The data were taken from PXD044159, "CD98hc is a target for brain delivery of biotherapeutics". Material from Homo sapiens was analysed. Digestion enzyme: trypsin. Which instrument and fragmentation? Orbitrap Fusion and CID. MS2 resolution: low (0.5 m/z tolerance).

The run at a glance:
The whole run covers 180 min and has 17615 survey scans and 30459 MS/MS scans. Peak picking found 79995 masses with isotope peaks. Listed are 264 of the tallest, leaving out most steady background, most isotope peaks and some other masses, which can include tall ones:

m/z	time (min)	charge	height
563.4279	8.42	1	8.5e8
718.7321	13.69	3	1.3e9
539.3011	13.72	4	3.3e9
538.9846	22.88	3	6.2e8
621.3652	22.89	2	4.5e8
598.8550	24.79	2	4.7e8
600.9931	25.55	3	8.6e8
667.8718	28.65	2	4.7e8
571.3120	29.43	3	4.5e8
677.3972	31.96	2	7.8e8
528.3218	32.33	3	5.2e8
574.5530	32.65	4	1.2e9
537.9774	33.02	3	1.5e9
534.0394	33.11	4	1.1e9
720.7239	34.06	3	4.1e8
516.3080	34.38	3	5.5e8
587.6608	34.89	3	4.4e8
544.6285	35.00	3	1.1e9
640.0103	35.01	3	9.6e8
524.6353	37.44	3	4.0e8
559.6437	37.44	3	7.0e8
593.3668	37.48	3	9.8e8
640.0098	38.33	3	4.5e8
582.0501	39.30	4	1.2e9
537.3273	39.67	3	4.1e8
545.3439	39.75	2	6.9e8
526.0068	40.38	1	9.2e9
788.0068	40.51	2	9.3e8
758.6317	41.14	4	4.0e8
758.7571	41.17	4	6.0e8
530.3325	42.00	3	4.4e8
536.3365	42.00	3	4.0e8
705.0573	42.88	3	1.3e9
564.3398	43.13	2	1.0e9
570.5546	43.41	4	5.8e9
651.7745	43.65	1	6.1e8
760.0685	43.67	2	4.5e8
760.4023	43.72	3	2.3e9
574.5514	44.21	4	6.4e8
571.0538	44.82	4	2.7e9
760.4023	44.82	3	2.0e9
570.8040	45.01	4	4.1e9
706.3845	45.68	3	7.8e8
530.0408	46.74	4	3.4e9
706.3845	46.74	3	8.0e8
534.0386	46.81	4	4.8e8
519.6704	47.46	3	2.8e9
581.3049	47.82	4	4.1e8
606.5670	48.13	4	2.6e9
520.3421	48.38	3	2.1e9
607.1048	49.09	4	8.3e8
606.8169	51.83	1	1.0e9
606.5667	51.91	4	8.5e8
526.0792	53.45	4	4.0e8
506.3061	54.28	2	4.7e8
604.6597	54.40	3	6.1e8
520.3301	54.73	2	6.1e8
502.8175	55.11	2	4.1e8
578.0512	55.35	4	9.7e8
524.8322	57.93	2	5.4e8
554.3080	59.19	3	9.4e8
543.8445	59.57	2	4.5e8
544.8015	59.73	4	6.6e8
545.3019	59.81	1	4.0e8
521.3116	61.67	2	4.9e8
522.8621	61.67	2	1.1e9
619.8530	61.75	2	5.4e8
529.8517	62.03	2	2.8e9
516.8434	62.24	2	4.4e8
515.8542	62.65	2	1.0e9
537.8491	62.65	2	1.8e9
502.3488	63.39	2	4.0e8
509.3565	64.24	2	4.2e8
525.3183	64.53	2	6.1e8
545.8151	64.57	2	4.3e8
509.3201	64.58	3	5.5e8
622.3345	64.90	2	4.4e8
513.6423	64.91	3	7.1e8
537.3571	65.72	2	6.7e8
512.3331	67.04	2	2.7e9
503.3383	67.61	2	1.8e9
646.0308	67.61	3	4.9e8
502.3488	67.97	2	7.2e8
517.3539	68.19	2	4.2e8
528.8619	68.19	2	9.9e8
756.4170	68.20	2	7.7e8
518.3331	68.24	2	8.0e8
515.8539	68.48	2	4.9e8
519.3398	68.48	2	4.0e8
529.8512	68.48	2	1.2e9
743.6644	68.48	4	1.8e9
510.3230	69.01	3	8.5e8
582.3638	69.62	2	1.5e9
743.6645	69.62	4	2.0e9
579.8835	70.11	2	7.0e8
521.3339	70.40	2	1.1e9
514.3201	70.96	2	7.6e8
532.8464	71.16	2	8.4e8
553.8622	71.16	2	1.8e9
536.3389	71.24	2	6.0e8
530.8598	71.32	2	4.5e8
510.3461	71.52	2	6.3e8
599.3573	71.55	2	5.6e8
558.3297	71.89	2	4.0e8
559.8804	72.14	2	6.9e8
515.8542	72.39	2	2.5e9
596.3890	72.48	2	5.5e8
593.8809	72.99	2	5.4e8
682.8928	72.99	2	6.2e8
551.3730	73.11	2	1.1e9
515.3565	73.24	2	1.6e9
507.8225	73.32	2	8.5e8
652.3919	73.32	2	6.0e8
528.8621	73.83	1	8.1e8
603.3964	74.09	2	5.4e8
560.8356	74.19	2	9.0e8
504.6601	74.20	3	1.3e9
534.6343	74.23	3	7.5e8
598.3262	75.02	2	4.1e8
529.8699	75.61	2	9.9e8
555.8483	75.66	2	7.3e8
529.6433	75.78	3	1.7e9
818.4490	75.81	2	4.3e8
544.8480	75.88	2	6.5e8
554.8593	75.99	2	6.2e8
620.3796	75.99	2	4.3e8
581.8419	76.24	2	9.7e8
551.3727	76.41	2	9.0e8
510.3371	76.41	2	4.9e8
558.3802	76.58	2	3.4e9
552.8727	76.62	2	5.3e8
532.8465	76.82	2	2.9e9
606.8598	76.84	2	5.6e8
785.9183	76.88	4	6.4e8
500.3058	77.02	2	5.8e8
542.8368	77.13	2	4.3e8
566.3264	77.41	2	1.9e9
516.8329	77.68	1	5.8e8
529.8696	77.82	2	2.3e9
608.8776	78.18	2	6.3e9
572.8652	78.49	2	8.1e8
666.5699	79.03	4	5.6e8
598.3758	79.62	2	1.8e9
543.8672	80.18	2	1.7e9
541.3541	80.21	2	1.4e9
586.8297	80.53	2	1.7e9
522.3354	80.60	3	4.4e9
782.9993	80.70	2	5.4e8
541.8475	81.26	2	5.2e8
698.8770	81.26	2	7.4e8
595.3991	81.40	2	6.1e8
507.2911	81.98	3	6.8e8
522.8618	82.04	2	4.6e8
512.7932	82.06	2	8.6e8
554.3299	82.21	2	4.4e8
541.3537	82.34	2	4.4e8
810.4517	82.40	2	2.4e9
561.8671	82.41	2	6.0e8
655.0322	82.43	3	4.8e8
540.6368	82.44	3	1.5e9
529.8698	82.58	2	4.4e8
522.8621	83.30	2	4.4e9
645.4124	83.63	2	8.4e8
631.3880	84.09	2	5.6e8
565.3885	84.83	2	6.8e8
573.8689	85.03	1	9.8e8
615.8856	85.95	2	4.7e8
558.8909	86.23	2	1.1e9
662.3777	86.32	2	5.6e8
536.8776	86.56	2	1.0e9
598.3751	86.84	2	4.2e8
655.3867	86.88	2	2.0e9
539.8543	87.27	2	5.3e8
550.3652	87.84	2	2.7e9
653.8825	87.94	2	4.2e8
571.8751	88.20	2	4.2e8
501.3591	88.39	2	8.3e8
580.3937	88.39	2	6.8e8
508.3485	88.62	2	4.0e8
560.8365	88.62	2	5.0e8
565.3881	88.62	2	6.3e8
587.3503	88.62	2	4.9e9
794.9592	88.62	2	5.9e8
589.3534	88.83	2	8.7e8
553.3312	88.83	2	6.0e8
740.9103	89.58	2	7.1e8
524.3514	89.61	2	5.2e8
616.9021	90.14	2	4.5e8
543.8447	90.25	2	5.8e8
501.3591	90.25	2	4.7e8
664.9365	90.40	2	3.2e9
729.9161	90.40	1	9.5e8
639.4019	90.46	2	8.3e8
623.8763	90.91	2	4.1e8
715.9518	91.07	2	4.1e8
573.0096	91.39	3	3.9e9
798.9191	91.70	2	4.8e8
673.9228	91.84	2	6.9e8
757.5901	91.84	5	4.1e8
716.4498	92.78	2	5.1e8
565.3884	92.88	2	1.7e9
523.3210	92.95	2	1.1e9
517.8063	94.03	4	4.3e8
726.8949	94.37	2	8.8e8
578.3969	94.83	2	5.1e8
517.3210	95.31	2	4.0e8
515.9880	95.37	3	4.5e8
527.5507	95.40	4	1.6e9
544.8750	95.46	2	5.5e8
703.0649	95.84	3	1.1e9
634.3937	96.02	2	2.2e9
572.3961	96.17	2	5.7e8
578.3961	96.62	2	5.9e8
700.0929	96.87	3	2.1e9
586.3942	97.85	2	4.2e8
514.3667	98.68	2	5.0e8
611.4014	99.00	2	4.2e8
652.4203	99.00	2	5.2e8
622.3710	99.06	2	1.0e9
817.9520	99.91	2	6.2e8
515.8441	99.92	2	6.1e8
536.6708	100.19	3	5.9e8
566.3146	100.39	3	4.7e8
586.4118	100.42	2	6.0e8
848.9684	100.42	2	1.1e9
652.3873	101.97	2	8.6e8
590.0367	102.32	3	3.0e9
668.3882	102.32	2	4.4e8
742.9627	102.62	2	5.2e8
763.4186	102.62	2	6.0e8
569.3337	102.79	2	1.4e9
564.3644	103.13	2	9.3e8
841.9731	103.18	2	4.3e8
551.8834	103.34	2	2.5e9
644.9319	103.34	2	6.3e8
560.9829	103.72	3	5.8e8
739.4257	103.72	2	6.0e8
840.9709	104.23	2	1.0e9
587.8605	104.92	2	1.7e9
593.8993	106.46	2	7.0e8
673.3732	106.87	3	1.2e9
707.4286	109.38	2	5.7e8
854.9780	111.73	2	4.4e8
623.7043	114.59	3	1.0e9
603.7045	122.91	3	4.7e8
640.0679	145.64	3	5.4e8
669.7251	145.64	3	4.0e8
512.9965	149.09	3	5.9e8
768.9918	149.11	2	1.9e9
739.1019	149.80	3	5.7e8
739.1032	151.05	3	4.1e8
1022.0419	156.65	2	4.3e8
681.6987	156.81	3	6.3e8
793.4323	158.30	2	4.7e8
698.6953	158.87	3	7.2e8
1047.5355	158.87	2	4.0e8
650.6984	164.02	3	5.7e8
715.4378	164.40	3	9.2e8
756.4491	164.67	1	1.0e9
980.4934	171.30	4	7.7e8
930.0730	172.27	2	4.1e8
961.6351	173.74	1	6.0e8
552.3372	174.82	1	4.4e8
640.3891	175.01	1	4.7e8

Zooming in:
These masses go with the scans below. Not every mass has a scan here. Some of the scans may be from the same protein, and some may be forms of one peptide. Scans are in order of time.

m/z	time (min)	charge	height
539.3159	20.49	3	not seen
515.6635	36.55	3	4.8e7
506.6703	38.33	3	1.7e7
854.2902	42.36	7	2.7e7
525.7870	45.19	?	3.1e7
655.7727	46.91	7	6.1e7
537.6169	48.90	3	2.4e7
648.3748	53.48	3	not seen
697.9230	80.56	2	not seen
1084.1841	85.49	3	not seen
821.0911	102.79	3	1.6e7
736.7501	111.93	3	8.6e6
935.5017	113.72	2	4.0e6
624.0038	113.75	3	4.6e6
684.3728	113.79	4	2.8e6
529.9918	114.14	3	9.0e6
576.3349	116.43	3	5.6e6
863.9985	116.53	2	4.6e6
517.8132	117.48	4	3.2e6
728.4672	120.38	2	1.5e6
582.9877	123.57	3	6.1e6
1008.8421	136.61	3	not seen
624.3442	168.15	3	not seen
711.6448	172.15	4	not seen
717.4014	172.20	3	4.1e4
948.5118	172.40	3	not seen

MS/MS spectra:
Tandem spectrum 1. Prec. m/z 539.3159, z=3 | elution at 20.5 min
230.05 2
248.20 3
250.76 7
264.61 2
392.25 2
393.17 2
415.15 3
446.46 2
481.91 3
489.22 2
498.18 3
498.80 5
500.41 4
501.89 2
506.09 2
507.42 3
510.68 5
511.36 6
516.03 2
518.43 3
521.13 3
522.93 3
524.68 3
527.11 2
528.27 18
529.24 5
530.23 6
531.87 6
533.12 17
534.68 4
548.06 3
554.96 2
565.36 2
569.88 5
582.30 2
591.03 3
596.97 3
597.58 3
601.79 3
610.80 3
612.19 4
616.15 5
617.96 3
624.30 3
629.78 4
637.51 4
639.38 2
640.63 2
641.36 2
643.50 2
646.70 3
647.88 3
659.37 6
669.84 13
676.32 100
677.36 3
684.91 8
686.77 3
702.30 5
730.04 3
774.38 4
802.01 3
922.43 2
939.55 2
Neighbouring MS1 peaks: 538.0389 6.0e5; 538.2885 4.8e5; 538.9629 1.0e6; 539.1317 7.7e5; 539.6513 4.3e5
Best candidate: no peptide assigned

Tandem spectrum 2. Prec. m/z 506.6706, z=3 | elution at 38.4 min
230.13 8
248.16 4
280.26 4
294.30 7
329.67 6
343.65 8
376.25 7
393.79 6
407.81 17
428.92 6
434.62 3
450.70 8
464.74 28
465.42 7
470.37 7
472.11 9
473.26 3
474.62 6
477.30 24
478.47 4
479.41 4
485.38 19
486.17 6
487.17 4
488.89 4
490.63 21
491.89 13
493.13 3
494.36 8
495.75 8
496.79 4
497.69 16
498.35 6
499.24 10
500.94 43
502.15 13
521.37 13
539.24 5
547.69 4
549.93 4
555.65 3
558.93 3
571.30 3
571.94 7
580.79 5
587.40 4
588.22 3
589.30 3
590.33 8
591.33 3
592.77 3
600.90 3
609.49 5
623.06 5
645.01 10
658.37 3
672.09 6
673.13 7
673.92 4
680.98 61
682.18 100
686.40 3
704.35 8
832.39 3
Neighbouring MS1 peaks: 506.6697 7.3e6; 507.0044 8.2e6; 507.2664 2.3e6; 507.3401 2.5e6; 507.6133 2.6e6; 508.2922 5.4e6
Best candidate: (+229.16)-K(+229.16)VQNITK(+229.16) [99%]
From: Excitatory amino acid transporter 1 (SLC1A3, P43003)
Peak labels:
y1: 376.25
b3^2+ or y5-H2O^2+: 407.81
b4^2+: 464.74
y2: 477.30
y2 13C: 478.47
p-H2O^3+: 500.94
b5^2+: 521.37
b1: 587.40
y3: 590.33
y3 13C: 591.33
y4: 704.35
y5: 832.39

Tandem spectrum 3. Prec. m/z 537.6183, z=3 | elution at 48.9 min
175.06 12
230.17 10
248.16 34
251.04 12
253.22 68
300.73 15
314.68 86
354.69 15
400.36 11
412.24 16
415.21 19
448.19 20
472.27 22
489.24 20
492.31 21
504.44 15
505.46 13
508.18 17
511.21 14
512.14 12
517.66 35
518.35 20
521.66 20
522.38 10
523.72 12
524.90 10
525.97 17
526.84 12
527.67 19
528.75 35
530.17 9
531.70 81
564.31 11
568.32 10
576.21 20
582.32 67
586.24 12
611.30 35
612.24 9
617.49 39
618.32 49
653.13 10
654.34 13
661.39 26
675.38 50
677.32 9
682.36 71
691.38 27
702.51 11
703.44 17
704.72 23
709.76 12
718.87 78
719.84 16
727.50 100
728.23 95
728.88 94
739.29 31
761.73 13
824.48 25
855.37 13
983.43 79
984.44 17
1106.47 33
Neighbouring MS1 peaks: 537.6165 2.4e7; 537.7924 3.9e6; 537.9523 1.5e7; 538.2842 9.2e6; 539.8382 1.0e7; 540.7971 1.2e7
Best candidate: (+229.16)-GQGRPFYQWSR [99%]
From: Ras-interacting protein 1 (RASIP1, Q5U651)
Peak labels:
y1: 175.06
b4^2+: 314.68
b2: 415.21
y3: 448.19
b3: 472.27
y7^2+: 492.31
b7^2+: 518.35
p-H2O^3+: 531.70
y4: 576.21
b8^2+: 582.32
b4-NH3: 611.30
b4-NH3 13C: 612.24
b9^2+: 675.38
b10^2+: 718.87
y5: 739.29
y7: 983.43
y7 13C: 984.44

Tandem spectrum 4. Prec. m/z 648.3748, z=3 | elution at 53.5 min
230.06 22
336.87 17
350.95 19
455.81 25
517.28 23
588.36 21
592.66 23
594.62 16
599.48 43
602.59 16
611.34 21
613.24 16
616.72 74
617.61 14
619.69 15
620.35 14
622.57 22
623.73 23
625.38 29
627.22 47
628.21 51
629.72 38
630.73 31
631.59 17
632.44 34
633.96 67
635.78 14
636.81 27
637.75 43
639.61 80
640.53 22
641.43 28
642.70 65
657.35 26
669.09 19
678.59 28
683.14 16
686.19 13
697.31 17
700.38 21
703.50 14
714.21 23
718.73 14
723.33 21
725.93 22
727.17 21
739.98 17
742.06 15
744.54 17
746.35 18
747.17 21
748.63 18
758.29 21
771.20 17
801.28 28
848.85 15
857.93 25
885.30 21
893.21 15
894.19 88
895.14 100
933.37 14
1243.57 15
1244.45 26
Best candidate: (+229.16)-LK(+229.16)PLTGEGTAGGGGGGR [99%]
From: Growth/differentiation factor 11 (GDF11, O95390)
Peak labels:
b2^2+: 350.95
b4^2+: 455.81
y7 or y13^2+: 517.28
y8: 588.36
b7^2+: 599.48
y15^2+: 622.57
b8^2+: 628.21
p-H2O^3+: 642.70
b9^2+: 678.59
b2: 700.38
b10^2+: 714.21
y10: 746.35
b12^2+: 771.20
y16^2+: 801.28
b16^2+: 885.30
y15: 1243.57

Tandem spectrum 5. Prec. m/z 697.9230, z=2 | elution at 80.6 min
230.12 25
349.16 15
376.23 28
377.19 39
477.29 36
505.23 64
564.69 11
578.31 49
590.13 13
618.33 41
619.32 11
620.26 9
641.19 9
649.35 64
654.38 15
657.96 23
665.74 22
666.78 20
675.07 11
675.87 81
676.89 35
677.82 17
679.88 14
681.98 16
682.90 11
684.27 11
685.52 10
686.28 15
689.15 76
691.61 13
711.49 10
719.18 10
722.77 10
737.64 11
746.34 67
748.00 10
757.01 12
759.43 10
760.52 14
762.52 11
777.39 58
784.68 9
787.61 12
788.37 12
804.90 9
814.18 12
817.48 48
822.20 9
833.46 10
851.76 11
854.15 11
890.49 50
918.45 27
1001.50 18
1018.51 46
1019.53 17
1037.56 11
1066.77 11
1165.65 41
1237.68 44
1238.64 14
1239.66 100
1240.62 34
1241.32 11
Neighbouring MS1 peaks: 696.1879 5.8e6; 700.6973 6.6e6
Best candidate: (+229.16)-FQLQATTK(+229.16) [99%]
From: Neural cell adhesion molecule L1 (L1CAM, P32004)
Peak labels:
a1: 349.16
y1: 376.23
b1: 377.19
y2 or a2: 477.29
b2: 505.23
y3: 578.31
b3: 618.33
b3 13C: 619.32
y4: 649.35
p-H2O^2+: 689.15
b4: 746.34
y5-H2O: 759.43
y5: 777.39
b5: 817.48
y6: 890.49
b6: 918.45
b7-H2O or y7-NH3: 1001.50
y7: 1018.51

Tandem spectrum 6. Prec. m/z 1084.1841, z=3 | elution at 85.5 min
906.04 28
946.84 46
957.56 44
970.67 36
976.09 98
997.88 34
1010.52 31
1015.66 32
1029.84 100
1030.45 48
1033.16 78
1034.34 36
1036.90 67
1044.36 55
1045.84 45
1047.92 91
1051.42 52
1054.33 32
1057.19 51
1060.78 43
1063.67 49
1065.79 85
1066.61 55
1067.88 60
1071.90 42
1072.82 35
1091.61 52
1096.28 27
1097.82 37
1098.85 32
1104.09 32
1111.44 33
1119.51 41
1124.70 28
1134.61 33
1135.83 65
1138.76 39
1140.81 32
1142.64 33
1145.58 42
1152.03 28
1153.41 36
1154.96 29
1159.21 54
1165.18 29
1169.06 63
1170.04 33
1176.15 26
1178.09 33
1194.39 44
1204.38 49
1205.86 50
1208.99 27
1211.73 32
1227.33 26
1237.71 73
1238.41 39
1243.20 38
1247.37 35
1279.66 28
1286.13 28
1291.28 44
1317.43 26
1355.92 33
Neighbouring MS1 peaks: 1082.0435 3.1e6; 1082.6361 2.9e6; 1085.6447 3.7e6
Best candidate: no peptide assigned

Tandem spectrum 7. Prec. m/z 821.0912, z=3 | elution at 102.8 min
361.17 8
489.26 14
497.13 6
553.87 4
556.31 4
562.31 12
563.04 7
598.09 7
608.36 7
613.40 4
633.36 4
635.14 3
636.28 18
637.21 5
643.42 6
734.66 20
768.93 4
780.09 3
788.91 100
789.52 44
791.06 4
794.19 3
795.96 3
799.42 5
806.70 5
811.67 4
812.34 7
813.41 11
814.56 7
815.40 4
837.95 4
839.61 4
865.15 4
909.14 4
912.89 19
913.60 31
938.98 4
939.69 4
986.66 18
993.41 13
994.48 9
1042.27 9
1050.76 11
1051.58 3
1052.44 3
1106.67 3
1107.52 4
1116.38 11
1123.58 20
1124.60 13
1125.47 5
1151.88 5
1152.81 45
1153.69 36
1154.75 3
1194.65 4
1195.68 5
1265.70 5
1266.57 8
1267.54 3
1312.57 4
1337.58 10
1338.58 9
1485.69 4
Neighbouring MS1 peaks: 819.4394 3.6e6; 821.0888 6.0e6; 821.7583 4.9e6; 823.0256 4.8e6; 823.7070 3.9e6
Best candidate: none found

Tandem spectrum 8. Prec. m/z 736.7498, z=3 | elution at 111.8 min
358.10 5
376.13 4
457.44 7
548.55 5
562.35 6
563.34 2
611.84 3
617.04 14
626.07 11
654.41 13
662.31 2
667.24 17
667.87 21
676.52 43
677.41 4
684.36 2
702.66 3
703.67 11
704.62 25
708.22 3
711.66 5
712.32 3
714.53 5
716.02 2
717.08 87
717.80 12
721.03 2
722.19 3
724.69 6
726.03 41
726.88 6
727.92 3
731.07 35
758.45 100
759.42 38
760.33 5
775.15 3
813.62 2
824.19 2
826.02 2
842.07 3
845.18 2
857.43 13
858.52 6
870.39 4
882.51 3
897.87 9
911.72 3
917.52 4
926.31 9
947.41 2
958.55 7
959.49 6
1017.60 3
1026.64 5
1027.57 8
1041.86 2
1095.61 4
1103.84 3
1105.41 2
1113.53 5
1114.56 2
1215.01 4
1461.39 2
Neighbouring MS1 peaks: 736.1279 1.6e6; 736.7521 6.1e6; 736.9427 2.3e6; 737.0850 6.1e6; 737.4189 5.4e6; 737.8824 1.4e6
Best candidate: (+229.16)-QPC(+57.02)VQALSHTVPVWK(+229.16) [99%]
From: Multiple epidermal growth factor-like domains protein 6 (MEGF6, O75095)
Peak labels:
y1: 376.13
y2: 562.35
y2 13C: 563.34
b9-H2O^2+: 617.04
b9^2+: 626.07
b10-H2O^2+: 667.24
b10^2+: 676.52
b4: 714.53
b11-H2O^2+: 717.08
b11^2+: 726.03
p-H2O^3+: 731.07
y4: 758.45
y4 13C: 759.42
y5: 857.43
y5 13C: 858.52
y14^2+: 926.31
y6: 958.55
b7: 1026.64
b8: 1113.53
b8 13C: 1114.56

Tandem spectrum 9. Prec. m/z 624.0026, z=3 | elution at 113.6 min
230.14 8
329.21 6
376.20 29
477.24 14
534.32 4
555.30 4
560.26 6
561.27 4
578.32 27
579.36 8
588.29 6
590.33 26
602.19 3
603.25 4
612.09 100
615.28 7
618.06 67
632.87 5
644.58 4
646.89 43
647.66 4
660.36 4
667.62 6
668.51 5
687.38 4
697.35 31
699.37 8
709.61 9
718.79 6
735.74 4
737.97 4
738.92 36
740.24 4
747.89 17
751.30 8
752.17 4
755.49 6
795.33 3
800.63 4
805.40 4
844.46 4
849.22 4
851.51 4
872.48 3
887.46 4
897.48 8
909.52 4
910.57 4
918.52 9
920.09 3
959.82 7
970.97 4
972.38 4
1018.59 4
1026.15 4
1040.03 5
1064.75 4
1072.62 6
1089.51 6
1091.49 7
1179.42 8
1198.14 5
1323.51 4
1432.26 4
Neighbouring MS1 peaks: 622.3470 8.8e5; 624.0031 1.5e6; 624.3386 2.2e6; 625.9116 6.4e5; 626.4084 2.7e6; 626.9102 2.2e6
Best candidate: (+229.16)-TLC(+57.02)FPC(+57.02)GGGLTTK(+229.16) [99%]
From: Signal peptide, CUB and EGF-like domain-containing protein 3 (SCUBE3, Q8IX30)
Peak labels:
y1: 376.20
y2: 477.24
y3: 578.32
y3 13C: 579.36
b9^2+: 590.33
p-H2O^3+: 618.06
b10^2+: 646.89
b11^2+: 697.35
b12-H2O^2+: 738.92
b12^2+: 747.89
b4: 751.30
b4 13C: 752.17
y6: 805.40
y7-H2O: 844.46
b9: 1179.42

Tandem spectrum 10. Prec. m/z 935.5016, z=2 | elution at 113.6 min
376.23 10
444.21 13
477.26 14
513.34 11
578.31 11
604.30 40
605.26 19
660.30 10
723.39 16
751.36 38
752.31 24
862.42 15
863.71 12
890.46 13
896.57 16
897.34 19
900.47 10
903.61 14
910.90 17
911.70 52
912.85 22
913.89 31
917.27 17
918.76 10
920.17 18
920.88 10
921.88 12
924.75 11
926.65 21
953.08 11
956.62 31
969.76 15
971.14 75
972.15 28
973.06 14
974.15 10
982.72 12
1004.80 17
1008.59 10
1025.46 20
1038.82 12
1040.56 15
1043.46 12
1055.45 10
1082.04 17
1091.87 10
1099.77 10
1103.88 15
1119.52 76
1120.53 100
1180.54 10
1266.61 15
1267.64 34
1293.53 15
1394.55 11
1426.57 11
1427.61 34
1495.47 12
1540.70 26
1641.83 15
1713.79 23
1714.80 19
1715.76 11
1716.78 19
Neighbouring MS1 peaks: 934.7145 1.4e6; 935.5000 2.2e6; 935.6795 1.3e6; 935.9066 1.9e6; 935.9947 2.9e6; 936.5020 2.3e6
The same neutral mass as scan 9, at another charge and at about the same time. Shared peaks include that scan's b4, y1, y2 and y3.
Best candidate: (+229.16)-TLC(+57.02)FPC(+57.02)GGGLTTK(+229.16) [99%]
From: Signal peptide, CUB and EGF-like domain-containing protein 3 (SCUBE3, Q8IX30)
Peak labels:
y1: 376.23
b2: 444.21
y2: 477.26
y3: 578.31
b3: 604.30
b3 13C: 605.26
a4: 723.39
b4: 751.36
b4 13C: 752.31
y7: 862.42
p-H2O^2+: 926.65
b6: 1008.59
y9: 1119.52
y10: 1266.61
y11: 1426.57

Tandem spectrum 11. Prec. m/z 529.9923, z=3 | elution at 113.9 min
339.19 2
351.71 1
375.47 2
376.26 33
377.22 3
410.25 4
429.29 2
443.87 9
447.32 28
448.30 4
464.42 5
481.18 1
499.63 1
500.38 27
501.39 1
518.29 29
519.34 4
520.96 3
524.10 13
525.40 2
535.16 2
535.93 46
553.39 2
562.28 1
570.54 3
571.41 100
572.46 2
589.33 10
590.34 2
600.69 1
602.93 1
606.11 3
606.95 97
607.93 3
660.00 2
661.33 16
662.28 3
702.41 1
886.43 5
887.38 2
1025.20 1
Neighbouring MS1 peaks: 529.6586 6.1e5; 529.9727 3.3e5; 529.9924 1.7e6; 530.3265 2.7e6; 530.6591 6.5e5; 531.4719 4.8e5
Best candidate: (+229.16)-IPFDLPSAAAK(+229.16) [90%]
From: DNA annealing helicase and endonuclease ZRANB3 (ZRANB3, Q5FWF4)
Peak labels:
y5^2+: 339.19
y1: 376.26
y1 13C: 377.22
y2-H2O: 429.29
y7^2+: 443.87
y2: 447.32
y2 13C: 448.30
b7^2+ or y3-H2O: 500.38
y3: 518.29
y3 13C: 519.34
p-H2O^3+: 524.10
b8^2+: 535.93
b9^2+: 571.41
y4: 589.33
y4 13C: 590.34
b10^2+: 606.95
y7: 886.43
y7 13C: 887.38

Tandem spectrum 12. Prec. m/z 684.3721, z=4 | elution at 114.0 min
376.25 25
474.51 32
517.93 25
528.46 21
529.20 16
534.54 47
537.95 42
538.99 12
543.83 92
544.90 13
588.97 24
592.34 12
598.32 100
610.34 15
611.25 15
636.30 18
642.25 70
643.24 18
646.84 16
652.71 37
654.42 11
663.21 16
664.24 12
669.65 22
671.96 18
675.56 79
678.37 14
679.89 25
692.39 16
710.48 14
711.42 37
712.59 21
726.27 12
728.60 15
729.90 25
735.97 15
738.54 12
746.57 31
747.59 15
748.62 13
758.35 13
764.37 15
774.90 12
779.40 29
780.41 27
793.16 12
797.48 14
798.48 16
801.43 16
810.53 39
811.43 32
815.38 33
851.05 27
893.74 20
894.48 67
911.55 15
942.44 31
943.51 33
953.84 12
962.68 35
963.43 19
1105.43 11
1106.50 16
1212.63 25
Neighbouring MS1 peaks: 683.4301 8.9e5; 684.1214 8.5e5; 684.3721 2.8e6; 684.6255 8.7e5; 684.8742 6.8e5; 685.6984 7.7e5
Best candidate: (+229.16)-LVGVLVHSGQASGGHYYSYIIQR isolated at M+1 [75%] / (+229.16)-LVGVLVHSGQ(+0.98)ASGGHYYSYIIQR [10%]
From: Ubiquitin carboxyl-terminal hydrolase 9X (USP9X, Q93008) (or a close relative)
Peak labels under the best match:
b7^2+: 474.51
b8^2+: 517.93
y4: 529.20
b15^3+: 543.83
b4: 598.32
b10^2+: 610.34
y17^3+: 642.25
p-H2O^4+: 679.89
y5: 692.39
b5: 711.42
b5 13C: 712.59
b14^2+: 746.57
y13^2+: 758.35
y6: 779.40
b6: 810.53
b15^2+: 815.38
y7: 942.44
y17^2+: 962.68
y8: 1105.43

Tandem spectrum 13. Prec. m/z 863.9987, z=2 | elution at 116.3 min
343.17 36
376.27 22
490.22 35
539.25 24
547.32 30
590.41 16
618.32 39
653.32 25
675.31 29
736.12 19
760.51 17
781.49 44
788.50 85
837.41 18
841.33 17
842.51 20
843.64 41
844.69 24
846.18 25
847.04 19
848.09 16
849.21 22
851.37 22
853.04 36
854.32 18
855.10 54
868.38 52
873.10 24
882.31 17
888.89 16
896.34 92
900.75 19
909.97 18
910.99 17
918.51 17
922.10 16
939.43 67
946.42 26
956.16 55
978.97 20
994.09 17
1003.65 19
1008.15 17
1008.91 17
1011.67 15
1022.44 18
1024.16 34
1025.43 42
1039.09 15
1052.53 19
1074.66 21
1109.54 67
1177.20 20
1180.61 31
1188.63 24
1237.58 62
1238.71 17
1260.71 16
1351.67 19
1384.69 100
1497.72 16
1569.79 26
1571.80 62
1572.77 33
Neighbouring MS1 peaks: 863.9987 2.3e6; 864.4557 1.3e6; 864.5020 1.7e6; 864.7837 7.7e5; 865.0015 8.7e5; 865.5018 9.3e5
Best candidate: (+229.16)-IFGAGLASGANYK(+229.16) [99%]
From: Ras-interacting protein 1 (RASIP1, Q5U651)
Peak labels:
b1: 343.17
y1: 376.27
b2: 490.22
y2: 539.25
b3: 547.32
b4: 618.32
y3: 653.32
b5: 675.31
y5: 781.49
b6: 788.50
y6-NH3: 851.37
p-H2O^2+: 855.10
y6: 868.38
a8: 918.51
y7: 939.43
b8: 946.42
b9: 1003.65
y8: 1052.53
b10: 1074.66
y9: 1109.54
y10: 1180.61
b11: 1188.63
y11: 1237.58
y11 13C: 1238.71
b12: 1351.67
y12: 1384.69

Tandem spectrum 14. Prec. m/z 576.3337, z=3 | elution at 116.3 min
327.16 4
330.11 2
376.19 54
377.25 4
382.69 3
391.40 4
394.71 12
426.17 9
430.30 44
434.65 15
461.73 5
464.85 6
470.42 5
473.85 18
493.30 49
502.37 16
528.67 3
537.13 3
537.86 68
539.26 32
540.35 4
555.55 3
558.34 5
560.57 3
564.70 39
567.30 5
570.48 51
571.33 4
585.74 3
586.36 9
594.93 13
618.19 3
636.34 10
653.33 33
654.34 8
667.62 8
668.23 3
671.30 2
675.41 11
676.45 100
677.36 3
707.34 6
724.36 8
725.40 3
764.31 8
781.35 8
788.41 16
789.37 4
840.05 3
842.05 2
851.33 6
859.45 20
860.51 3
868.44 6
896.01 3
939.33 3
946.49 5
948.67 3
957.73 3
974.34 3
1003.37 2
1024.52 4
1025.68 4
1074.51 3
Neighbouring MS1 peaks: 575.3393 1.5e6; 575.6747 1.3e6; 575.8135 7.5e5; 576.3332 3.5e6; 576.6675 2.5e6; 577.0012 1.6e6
The same neutral mass as scan 13, at another charge and at about the same time. Shared peaks include scan 13's b6, b8, b10, y1, y2, y3, y5 and y6.
Best candidate: (+229.16)-IFGAGLASGANYK(+229.16) [99%]
From: Ras-interacting protein 1 (RASIP1, Q5U651)
Peak labels:
y3^2+: 327.16
y1: 376.19
y1 13C: 377.25
b6^2+: 394.71
y6-NH3^2+ or y6-H2O^2+: 426.17
b7^2+: 430.30
y6^2+: 434.65
b8^2+: 473.85
b9-H2O^2+: 493.30
b9^2+: 502.37
b10^2+: 537.86
y2: 539.26
y2 13C: 540.35
p-H2O^3+: 570.48
b11^2+: 594.93
y3-NH3: 636.34
y3: 653.33
y3 13C: 654.34
b5: 675.41
b12^2+: 676.45
y4-NH3: 707.34
y4: 724.36
y4 13C: 725.40
y5-NH3: 764.31
y5: 781.35
b6: 788.41
b6 13C: 789.37
b7: 859.45
b7 13C: 860.51
y6: 868.44
b8: 946.49
b10: 1074.51

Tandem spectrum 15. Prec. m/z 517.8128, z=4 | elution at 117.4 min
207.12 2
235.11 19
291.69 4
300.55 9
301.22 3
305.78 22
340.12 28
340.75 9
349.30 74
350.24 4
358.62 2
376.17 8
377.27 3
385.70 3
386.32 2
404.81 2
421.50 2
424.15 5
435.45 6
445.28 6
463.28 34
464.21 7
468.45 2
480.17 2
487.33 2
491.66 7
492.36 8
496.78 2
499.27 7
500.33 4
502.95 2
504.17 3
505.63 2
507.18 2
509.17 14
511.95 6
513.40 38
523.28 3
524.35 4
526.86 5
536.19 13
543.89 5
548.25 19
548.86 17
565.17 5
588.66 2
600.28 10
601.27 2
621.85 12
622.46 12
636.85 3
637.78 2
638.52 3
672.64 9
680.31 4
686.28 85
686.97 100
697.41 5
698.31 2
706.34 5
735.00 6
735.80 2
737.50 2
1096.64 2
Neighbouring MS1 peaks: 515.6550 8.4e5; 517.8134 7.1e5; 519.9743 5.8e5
Best candidate: (+229.16)-RELAAVLLFEPHSK(+229.16) [99%]
From: Rap guanine nucleotide exchange factor 3 (RAPGEF3, O95398)
Peak labels:
y3^2+: 300.55
b3-H2O^2+: 305.78
y4^2+: 349.30
y1: 376.17
y1 13C: 377.27
b1: 386.32
y2-H2O: 445.28
y2: 463.28
y2 13C: 464.21
p-H2O^4+: 513.40
b12^3+: 536.19
y7^2+: 543.89
b8^2+: 548.25
y3 or y8^2+: 600.28
b9^2+: 621.85
y4-NH3: 680.31
b10^2+: 686.28
y4: 697.41
y4 13C: 698.31
b11^2+: 735.00

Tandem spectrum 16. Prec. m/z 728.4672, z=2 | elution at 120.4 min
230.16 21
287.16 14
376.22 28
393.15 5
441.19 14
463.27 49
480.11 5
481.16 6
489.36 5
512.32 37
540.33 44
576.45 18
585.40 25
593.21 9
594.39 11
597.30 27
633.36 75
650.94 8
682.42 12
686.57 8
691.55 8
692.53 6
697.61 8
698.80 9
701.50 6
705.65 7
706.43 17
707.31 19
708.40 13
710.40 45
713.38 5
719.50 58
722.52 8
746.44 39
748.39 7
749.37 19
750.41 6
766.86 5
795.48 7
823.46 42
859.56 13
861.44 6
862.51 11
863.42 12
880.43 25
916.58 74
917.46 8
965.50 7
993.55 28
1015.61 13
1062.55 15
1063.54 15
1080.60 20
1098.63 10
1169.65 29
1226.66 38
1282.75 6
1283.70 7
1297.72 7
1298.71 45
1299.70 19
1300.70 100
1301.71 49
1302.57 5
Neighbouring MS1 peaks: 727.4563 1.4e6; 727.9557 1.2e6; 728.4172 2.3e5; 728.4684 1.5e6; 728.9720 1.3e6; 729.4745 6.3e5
Best candidate: (+229.16)-GPGVGLLGISK(+229.16) [99%]
From: Acyl-coenzyme A thioesterase 2, mitochondrial (ACOT2, P49753) (or a close relative)
Peak labels:
b1: 287.16
y1: 376.22
b3: 441.19
y2: 463.27
a4: 512.32
b4: 540.33
y3 or y10-H2O^2+: 576.45
y10^2+: 585.40
b5: 597.30
y4: 633.36
a6: 682.42
b6: 710.40
p-H2O^2+: 719.50
y5: 746.44
a7: 795.48
b7: 823.46
y6: 859.56
b8-H2O: 862.51
b8: 880.43
y7: 916.58
y7 13C: 917.46
a9: 965.50
b9: 993.55
y8: 1015.61
b10-H2O: 1062.55
b10: 1080.60
y10: 1169.65

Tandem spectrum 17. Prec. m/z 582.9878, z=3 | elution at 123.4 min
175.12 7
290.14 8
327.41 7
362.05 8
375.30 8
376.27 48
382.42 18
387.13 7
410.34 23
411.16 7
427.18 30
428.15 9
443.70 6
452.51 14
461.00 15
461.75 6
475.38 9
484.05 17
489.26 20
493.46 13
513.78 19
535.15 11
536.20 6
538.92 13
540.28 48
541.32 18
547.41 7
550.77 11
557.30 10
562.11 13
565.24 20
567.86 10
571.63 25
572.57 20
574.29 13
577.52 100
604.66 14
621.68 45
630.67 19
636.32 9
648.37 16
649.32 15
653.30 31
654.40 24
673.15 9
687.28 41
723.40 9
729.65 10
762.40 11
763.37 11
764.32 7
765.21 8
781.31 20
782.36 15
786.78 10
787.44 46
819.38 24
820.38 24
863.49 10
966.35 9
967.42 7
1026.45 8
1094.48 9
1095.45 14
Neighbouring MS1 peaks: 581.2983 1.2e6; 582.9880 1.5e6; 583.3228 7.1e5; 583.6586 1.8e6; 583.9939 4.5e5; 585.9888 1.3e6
Best candidate: (+229.16)-FGTLNGFQILHDR [99%]
From: Ubiquitin carboxyl-terminal hydrolase 9X (USP9X, Q93008) (or a close relative)
Peak labels:
y1: 175.12
y2: 290.14
y5^2+: 327.41
b6^2+: 410.34
y3: 427.18
y3 13C: 428.15
y8^2+: 493.46
b3: 535.15
b8-H2O^2+: 538.92
y4: 540.28
y4 13C: 541.32
y9^2+: 550.77
y5-NH3: 636.32
b4: 648.37
y5: 653.30
b11^2+: 729.65
b5: 762.40
y6-H2O: 763.37
y6: 781.31
b12^2+: 786.78
b6: 819.38
b7: 966.35
b8: 1094.48

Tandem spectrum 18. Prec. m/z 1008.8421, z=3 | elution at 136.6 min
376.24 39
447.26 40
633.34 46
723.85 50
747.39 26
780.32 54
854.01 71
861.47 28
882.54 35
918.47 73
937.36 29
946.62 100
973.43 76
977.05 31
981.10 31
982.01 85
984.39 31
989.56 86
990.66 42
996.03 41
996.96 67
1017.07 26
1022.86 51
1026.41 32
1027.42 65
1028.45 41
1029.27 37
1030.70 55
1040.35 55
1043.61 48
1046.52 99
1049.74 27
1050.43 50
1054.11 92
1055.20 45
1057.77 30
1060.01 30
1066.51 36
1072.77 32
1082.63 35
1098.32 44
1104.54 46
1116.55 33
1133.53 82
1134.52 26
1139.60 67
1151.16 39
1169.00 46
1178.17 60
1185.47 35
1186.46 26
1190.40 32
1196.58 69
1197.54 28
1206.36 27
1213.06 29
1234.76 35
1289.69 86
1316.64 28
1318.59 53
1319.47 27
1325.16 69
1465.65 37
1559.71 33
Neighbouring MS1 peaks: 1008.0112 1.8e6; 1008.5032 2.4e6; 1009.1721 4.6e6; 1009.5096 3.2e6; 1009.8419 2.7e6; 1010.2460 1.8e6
Best candidate: SGAFGHLFRPDNFIFGQSGAGNNWAK(+229.16) [99%]
From: Tubulin beta-3 chain (TUBB3, Q13509)
Peak labels:
y1: 376.24
y2: 447.26
y3: 633.34
b13^2+: 723.85
y4: 747.39
b14^2+: 780.32
b15^2+: 854.01
y5: 861.47
b16^2+: 882.54
y6: 918.47
y23^3+ or b17-H2O^2+: 937.36
b17^2+: 946.62
b9: 973.43
y7: 989.56
y7 13C: 990.66
y17^2+: 1026.41
y8: 1046.52
b20^2+: 1054.11
b21^2+: 1082.63
y18^2+: 1104.54
y9: 1133.53
y9 13C: 1134.52
b22^2+: 1139.60
y19^2+: 1178.17
b11: 1185.47
b11 13C: 1186.46
b23^2+: 1196.58
y20^2+: 1234.76
b24^2+: 1289.69
y11: 1318.59
y11 13C: 1319.47
b25^2+: 1325.16
y12: 1465.65
b14: 1559.71

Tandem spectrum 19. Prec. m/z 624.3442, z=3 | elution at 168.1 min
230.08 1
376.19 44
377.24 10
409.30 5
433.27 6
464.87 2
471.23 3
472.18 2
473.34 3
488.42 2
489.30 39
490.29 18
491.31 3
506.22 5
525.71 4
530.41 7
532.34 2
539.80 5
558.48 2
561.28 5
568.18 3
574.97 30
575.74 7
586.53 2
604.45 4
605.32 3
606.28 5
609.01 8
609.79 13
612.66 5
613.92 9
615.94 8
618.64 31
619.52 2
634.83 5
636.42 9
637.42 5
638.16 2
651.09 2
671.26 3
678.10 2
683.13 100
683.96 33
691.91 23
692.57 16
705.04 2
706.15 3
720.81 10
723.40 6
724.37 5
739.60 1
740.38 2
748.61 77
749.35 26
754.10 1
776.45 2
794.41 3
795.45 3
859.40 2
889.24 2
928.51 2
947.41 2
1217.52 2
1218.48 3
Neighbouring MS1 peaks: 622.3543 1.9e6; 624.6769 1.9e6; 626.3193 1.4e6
Best candidate: (+229.16)-GGELC(+57.02)LSMASFLK(+229.16) [99%]
From: Acyl-coenzyme A thioesterase 2, mitochondrial (ACOT2, P49753) (or a close relative)
Peak labels:
y1: 376.19
y1 13C: 377.24
b7-H2O^2+: 464.87
y2-H2O: 471.23
b3: 473.34
y2: 489.30
b8-H2O^2+: 530.41
b4-H2O: 568.18
b9^2+: 574.97
b10-H2O^2+ or b10-NH3^2+: 609.79
y3: 636.42
b11-H2O^2+: 683.13
b11^2+: 691.91
y4: 723.40
b12^2+: 748.61
y5: 794.41
b6: 859.40
b7-H2O: 928.51

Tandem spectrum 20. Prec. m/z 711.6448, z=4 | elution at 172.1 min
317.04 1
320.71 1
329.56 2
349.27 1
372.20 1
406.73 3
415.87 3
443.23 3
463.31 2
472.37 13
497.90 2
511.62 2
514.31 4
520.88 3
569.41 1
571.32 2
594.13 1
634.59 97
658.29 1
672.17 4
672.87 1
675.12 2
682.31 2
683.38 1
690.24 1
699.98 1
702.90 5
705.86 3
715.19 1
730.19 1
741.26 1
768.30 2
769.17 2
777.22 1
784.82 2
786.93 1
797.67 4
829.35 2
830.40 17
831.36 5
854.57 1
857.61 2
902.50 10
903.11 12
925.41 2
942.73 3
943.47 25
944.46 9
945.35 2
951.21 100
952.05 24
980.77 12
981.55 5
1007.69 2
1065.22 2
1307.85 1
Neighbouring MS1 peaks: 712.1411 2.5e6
Best candidate: (+229.16)-AAAAGSGDLPPLGPATLLALC(+57.02)VQHSAR [90%]
From: Ras-interacting protein 1 (RASIP1, Q5U651)
Peak labels:
b3: 443.23
b9^2+: 472.37
b4: 514.31
b5: 571.32
y18^3+ or y11^2+: 634.59
y19^3+: 672.17
b14^2+: 702.90
y14^2+: 769.17
y15^2+: 797.67
b8: 830.40
b8 13C: 831.36
y17^2+ or b18^2+: 902.50
b9: 943.47
b9 13C: 944.46
y18^2+: 951.21

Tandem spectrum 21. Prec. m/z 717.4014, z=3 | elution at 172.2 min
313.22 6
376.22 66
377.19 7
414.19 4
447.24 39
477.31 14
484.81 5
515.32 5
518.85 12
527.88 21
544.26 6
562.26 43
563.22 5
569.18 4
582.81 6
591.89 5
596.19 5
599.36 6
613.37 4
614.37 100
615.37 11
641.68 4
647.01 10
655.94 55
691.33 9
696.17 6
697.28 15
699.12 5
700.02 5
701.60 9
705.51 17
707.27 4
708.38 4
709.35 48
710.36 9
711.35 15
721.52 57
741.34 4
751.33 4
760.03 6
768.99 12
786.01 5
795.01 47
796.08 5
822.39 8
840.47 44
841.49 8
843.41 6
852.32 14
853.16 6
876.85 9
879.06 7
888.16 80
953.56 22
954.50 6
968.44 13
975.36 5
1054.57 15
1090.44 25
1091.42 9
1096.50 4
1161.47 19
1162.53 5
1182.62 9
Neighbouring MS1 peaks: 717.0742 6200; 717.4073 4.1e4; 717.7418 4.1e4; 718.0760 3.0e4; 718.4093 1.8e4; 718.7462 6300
Best candidate: (+229.16)-ALTVPELTQQMFDAK(+229.16) [99%]
From: Tubulin beta-3 chain (TUBB3, Q13509) (or a close relative)
Peak labels:
y1: 376.22
y1 13C: 377.19
b2: 414.19
y2: 447.24
b7^2+: 477.31
y6^2+: 484.81
b3: 515.32
b8-H2O^2+: 518.85
b8^2+: 527.88
y3-H2O: 544.26
y3: 562.26
y3 13C: 563.22
b9-H2O^2+: 582.81
b9^2+: 591.89
y8^2+: 599.36
b4: 614.37
b4 13C: 615.37
b10-H2O^2+ or y9-H2O^2+: 647.01
y9^2+ or b10^2+: 655.94
y4-H2O: 691.33
y4: 709.35
y4 13C: 710.36
b11^2+: 721.52
y11^2+: 768.99
b12-H2O^2+: 786.01
b12^2+: 795.01
b6-H2O or y5-H2O: 822.39
b6 or y5: 840.47
b13-H2O^2+: 843.41
b13^2+: 852.32
b14^2+: 888.16
b7: 953.56
b7 13C: 954.50
y6: 968.44
b8: 1054.57
y7: 1096.50
b9: 1182.62

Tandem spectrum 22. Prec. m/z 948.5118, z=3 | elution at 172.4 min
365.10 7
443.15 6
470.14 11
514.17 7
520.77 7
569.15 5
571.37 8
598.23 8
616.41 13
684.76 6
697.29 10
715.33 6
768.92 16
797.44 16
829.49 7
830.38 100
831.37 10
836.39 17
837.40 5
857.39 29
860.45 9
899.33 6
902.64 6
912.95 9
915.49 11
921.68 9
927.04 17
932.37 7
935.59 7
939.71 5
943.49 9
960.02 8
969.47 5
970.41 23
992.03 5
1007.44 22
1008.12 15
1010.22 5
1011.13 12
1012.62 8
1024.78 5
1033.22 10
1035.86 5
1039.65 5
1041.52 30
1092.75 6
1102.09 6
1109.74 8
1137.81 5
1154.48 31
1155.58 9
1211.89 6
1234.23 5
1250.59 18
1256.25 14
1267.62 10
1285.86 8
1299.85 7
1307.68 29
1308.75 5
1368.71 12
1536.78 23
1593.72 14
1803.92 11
The same neutral mass as scan 20, in a different charge state and at about the same time. Shared peaks include that scan's b3, b4, b5, b8, b9, y14^2+ and y15^2+.
Best candidate: (+229.16)-AAAAGSGDLPPLGPATLLALC(+57.02)VQHSAR [90%]
From: Ras-interacting protein 1 (RASIP1, Q5U651)
Peak labels:
b3: 443.15
y4: 470.14
b4: 514.17
b5: 571.37
y5: 598.23
y12^2+: 684.76
y6: 697.29
b7: 715.33
y14^2+: 768.92
y15^2+: 797.44
b8: 830.38
b8 13C: 831.37
b17-H2O^2+: 836.39
y7: 857.39
y17^2+: 902.64
a9: 915.49
b9: 943.49
y8: 970.41
y19^2+: 1007.44
y9: 1041.52
y10: 1154.48
y10 13C: 1155.58
b12: 1250.59
b24^2+: 1256.25
y11: 1267.62
b25^2+: 1299.85
b13: 1307.68
b13 13C: 1308.75
y12: 1368.71
y14: 1536.78
y15: 1593.72
y17: 1803.92

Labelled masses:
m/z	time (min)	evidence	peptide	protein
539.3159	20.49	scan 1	no label	-
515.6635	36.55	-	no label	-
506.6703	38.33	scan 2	(+229.16)-K(+229.16)VQNITK(+229.16)	SLC1A3
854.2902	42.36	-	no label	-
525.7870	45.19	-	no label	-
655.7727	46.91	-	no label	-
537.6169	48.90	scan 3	(+229.16)-GQGRPFYQWSR	RASIP1
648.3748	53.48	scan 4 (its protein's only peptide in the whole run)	(+229.16)-LK(+229.16)PLTGEGTAGGGGGGR	GDF11 (rests on one peptide)
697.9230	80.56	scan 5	(+229.16)-FQLQATTK(+229.16)	L1CAM
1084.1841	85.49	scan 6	no label	-
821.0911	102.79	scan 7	no label	-
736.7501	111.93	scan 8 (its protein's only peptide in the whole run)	(+229.16)-QPC(+57.02)VQALSHTVPVWK(+229.16)	MEGF6 (rests on one peptide)
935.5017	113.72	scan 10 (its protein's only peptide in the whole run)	(+229.16)-TLC(+57.02)FPC(+57.02)GGGLTTK(+229.16)	SCUBE3 (rests on one peptide)
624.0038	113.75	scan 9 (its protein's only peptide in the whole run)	(+229.16)-TLC(+57.02)FPC(+57.02)GGGLTTK(+229.16)	SCUBE3 (rests on one peptide)
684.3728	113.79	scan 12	(+229.16)-LVGVLVHSGQASGGHYYSYIIQR isolated at M+1 (uncertain)	USP9X (or a close relative)
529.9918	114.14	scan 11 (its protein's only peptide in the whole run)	(+229.16)-IPFDLPSAAAK(+229.16)	ZRANB3 (rests on one peptide)
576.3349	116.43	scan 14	(+229.16)-IFGAGLASGANYK(+229.16)	RASIP1
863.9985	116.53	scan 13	(+229.16)-IFGAGLASGANYK(+229.16)	RASIP1
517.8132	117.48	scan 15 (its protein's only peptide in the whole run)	(+229.16)-RELAAVLLFEPHSK(+229.16)	RAPGEF3 (rests on one peptide)
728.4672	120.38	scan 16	(+229.16)-GPGVGLLGISK(+229.16)	ACOT2 (or a close relative)
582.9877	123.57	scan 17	(+229.16)-FGTLNGFQILHDR	USP9X (or a close relative)
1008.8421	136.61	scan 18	SGAFGHLFRPDNFIFGQSGAGNNWAK(+229.16)	TUBB3
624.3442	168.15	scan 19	(+229.16)-GGELC(+57.02)LSMASFLK(+229.16)	ACOT2 (or a close relative)
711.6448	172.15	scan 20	(+229.16)-AAAAGSGDLPPLGPATLLALC(+57.02)VQHSAR	RASIP1
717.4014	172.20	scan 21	(+229.16)-ALTVPELTQQMFDAK(+229.16)	TUBB3 (or a close relative)
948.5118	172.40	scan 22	(+229.16)-AAAAGSGDLPPLGPATLLALC(+57.02)VQHSAR	RASIP1

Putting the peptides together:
- Scans 3, 13, 14, 20 and 22: 3 peptides of Ras-interacting protein 1 (RASIP1, Q5U651). These scans cover residues 150-162, 562-588 and 791-801 of its 963 residues.
- Scans 12 and 17: 2 peptides of Ubiquitin carboxyl-terminal hydrolase 9X (USP9X, Q93008). These scans cover residues 228-240 and 1865-1887 of its 2554 residues. Each could also come from a close relative.
- Scans 16 and 19: 2 peptides of Acyl-coenzyme A thioesterase 2, mitochondrial (ACOT2, P49753). These scans cover residues 285-308 of its 483 residues. Each could also come from a close relative.
- Scans 18 and 21: 2 peptides of Tubulin beta-3 chain (TUBB3, Q13509). These scans cover residues 78-103 and 283-297 of its 450 residues. 1 of the peptides could also come from a close relative.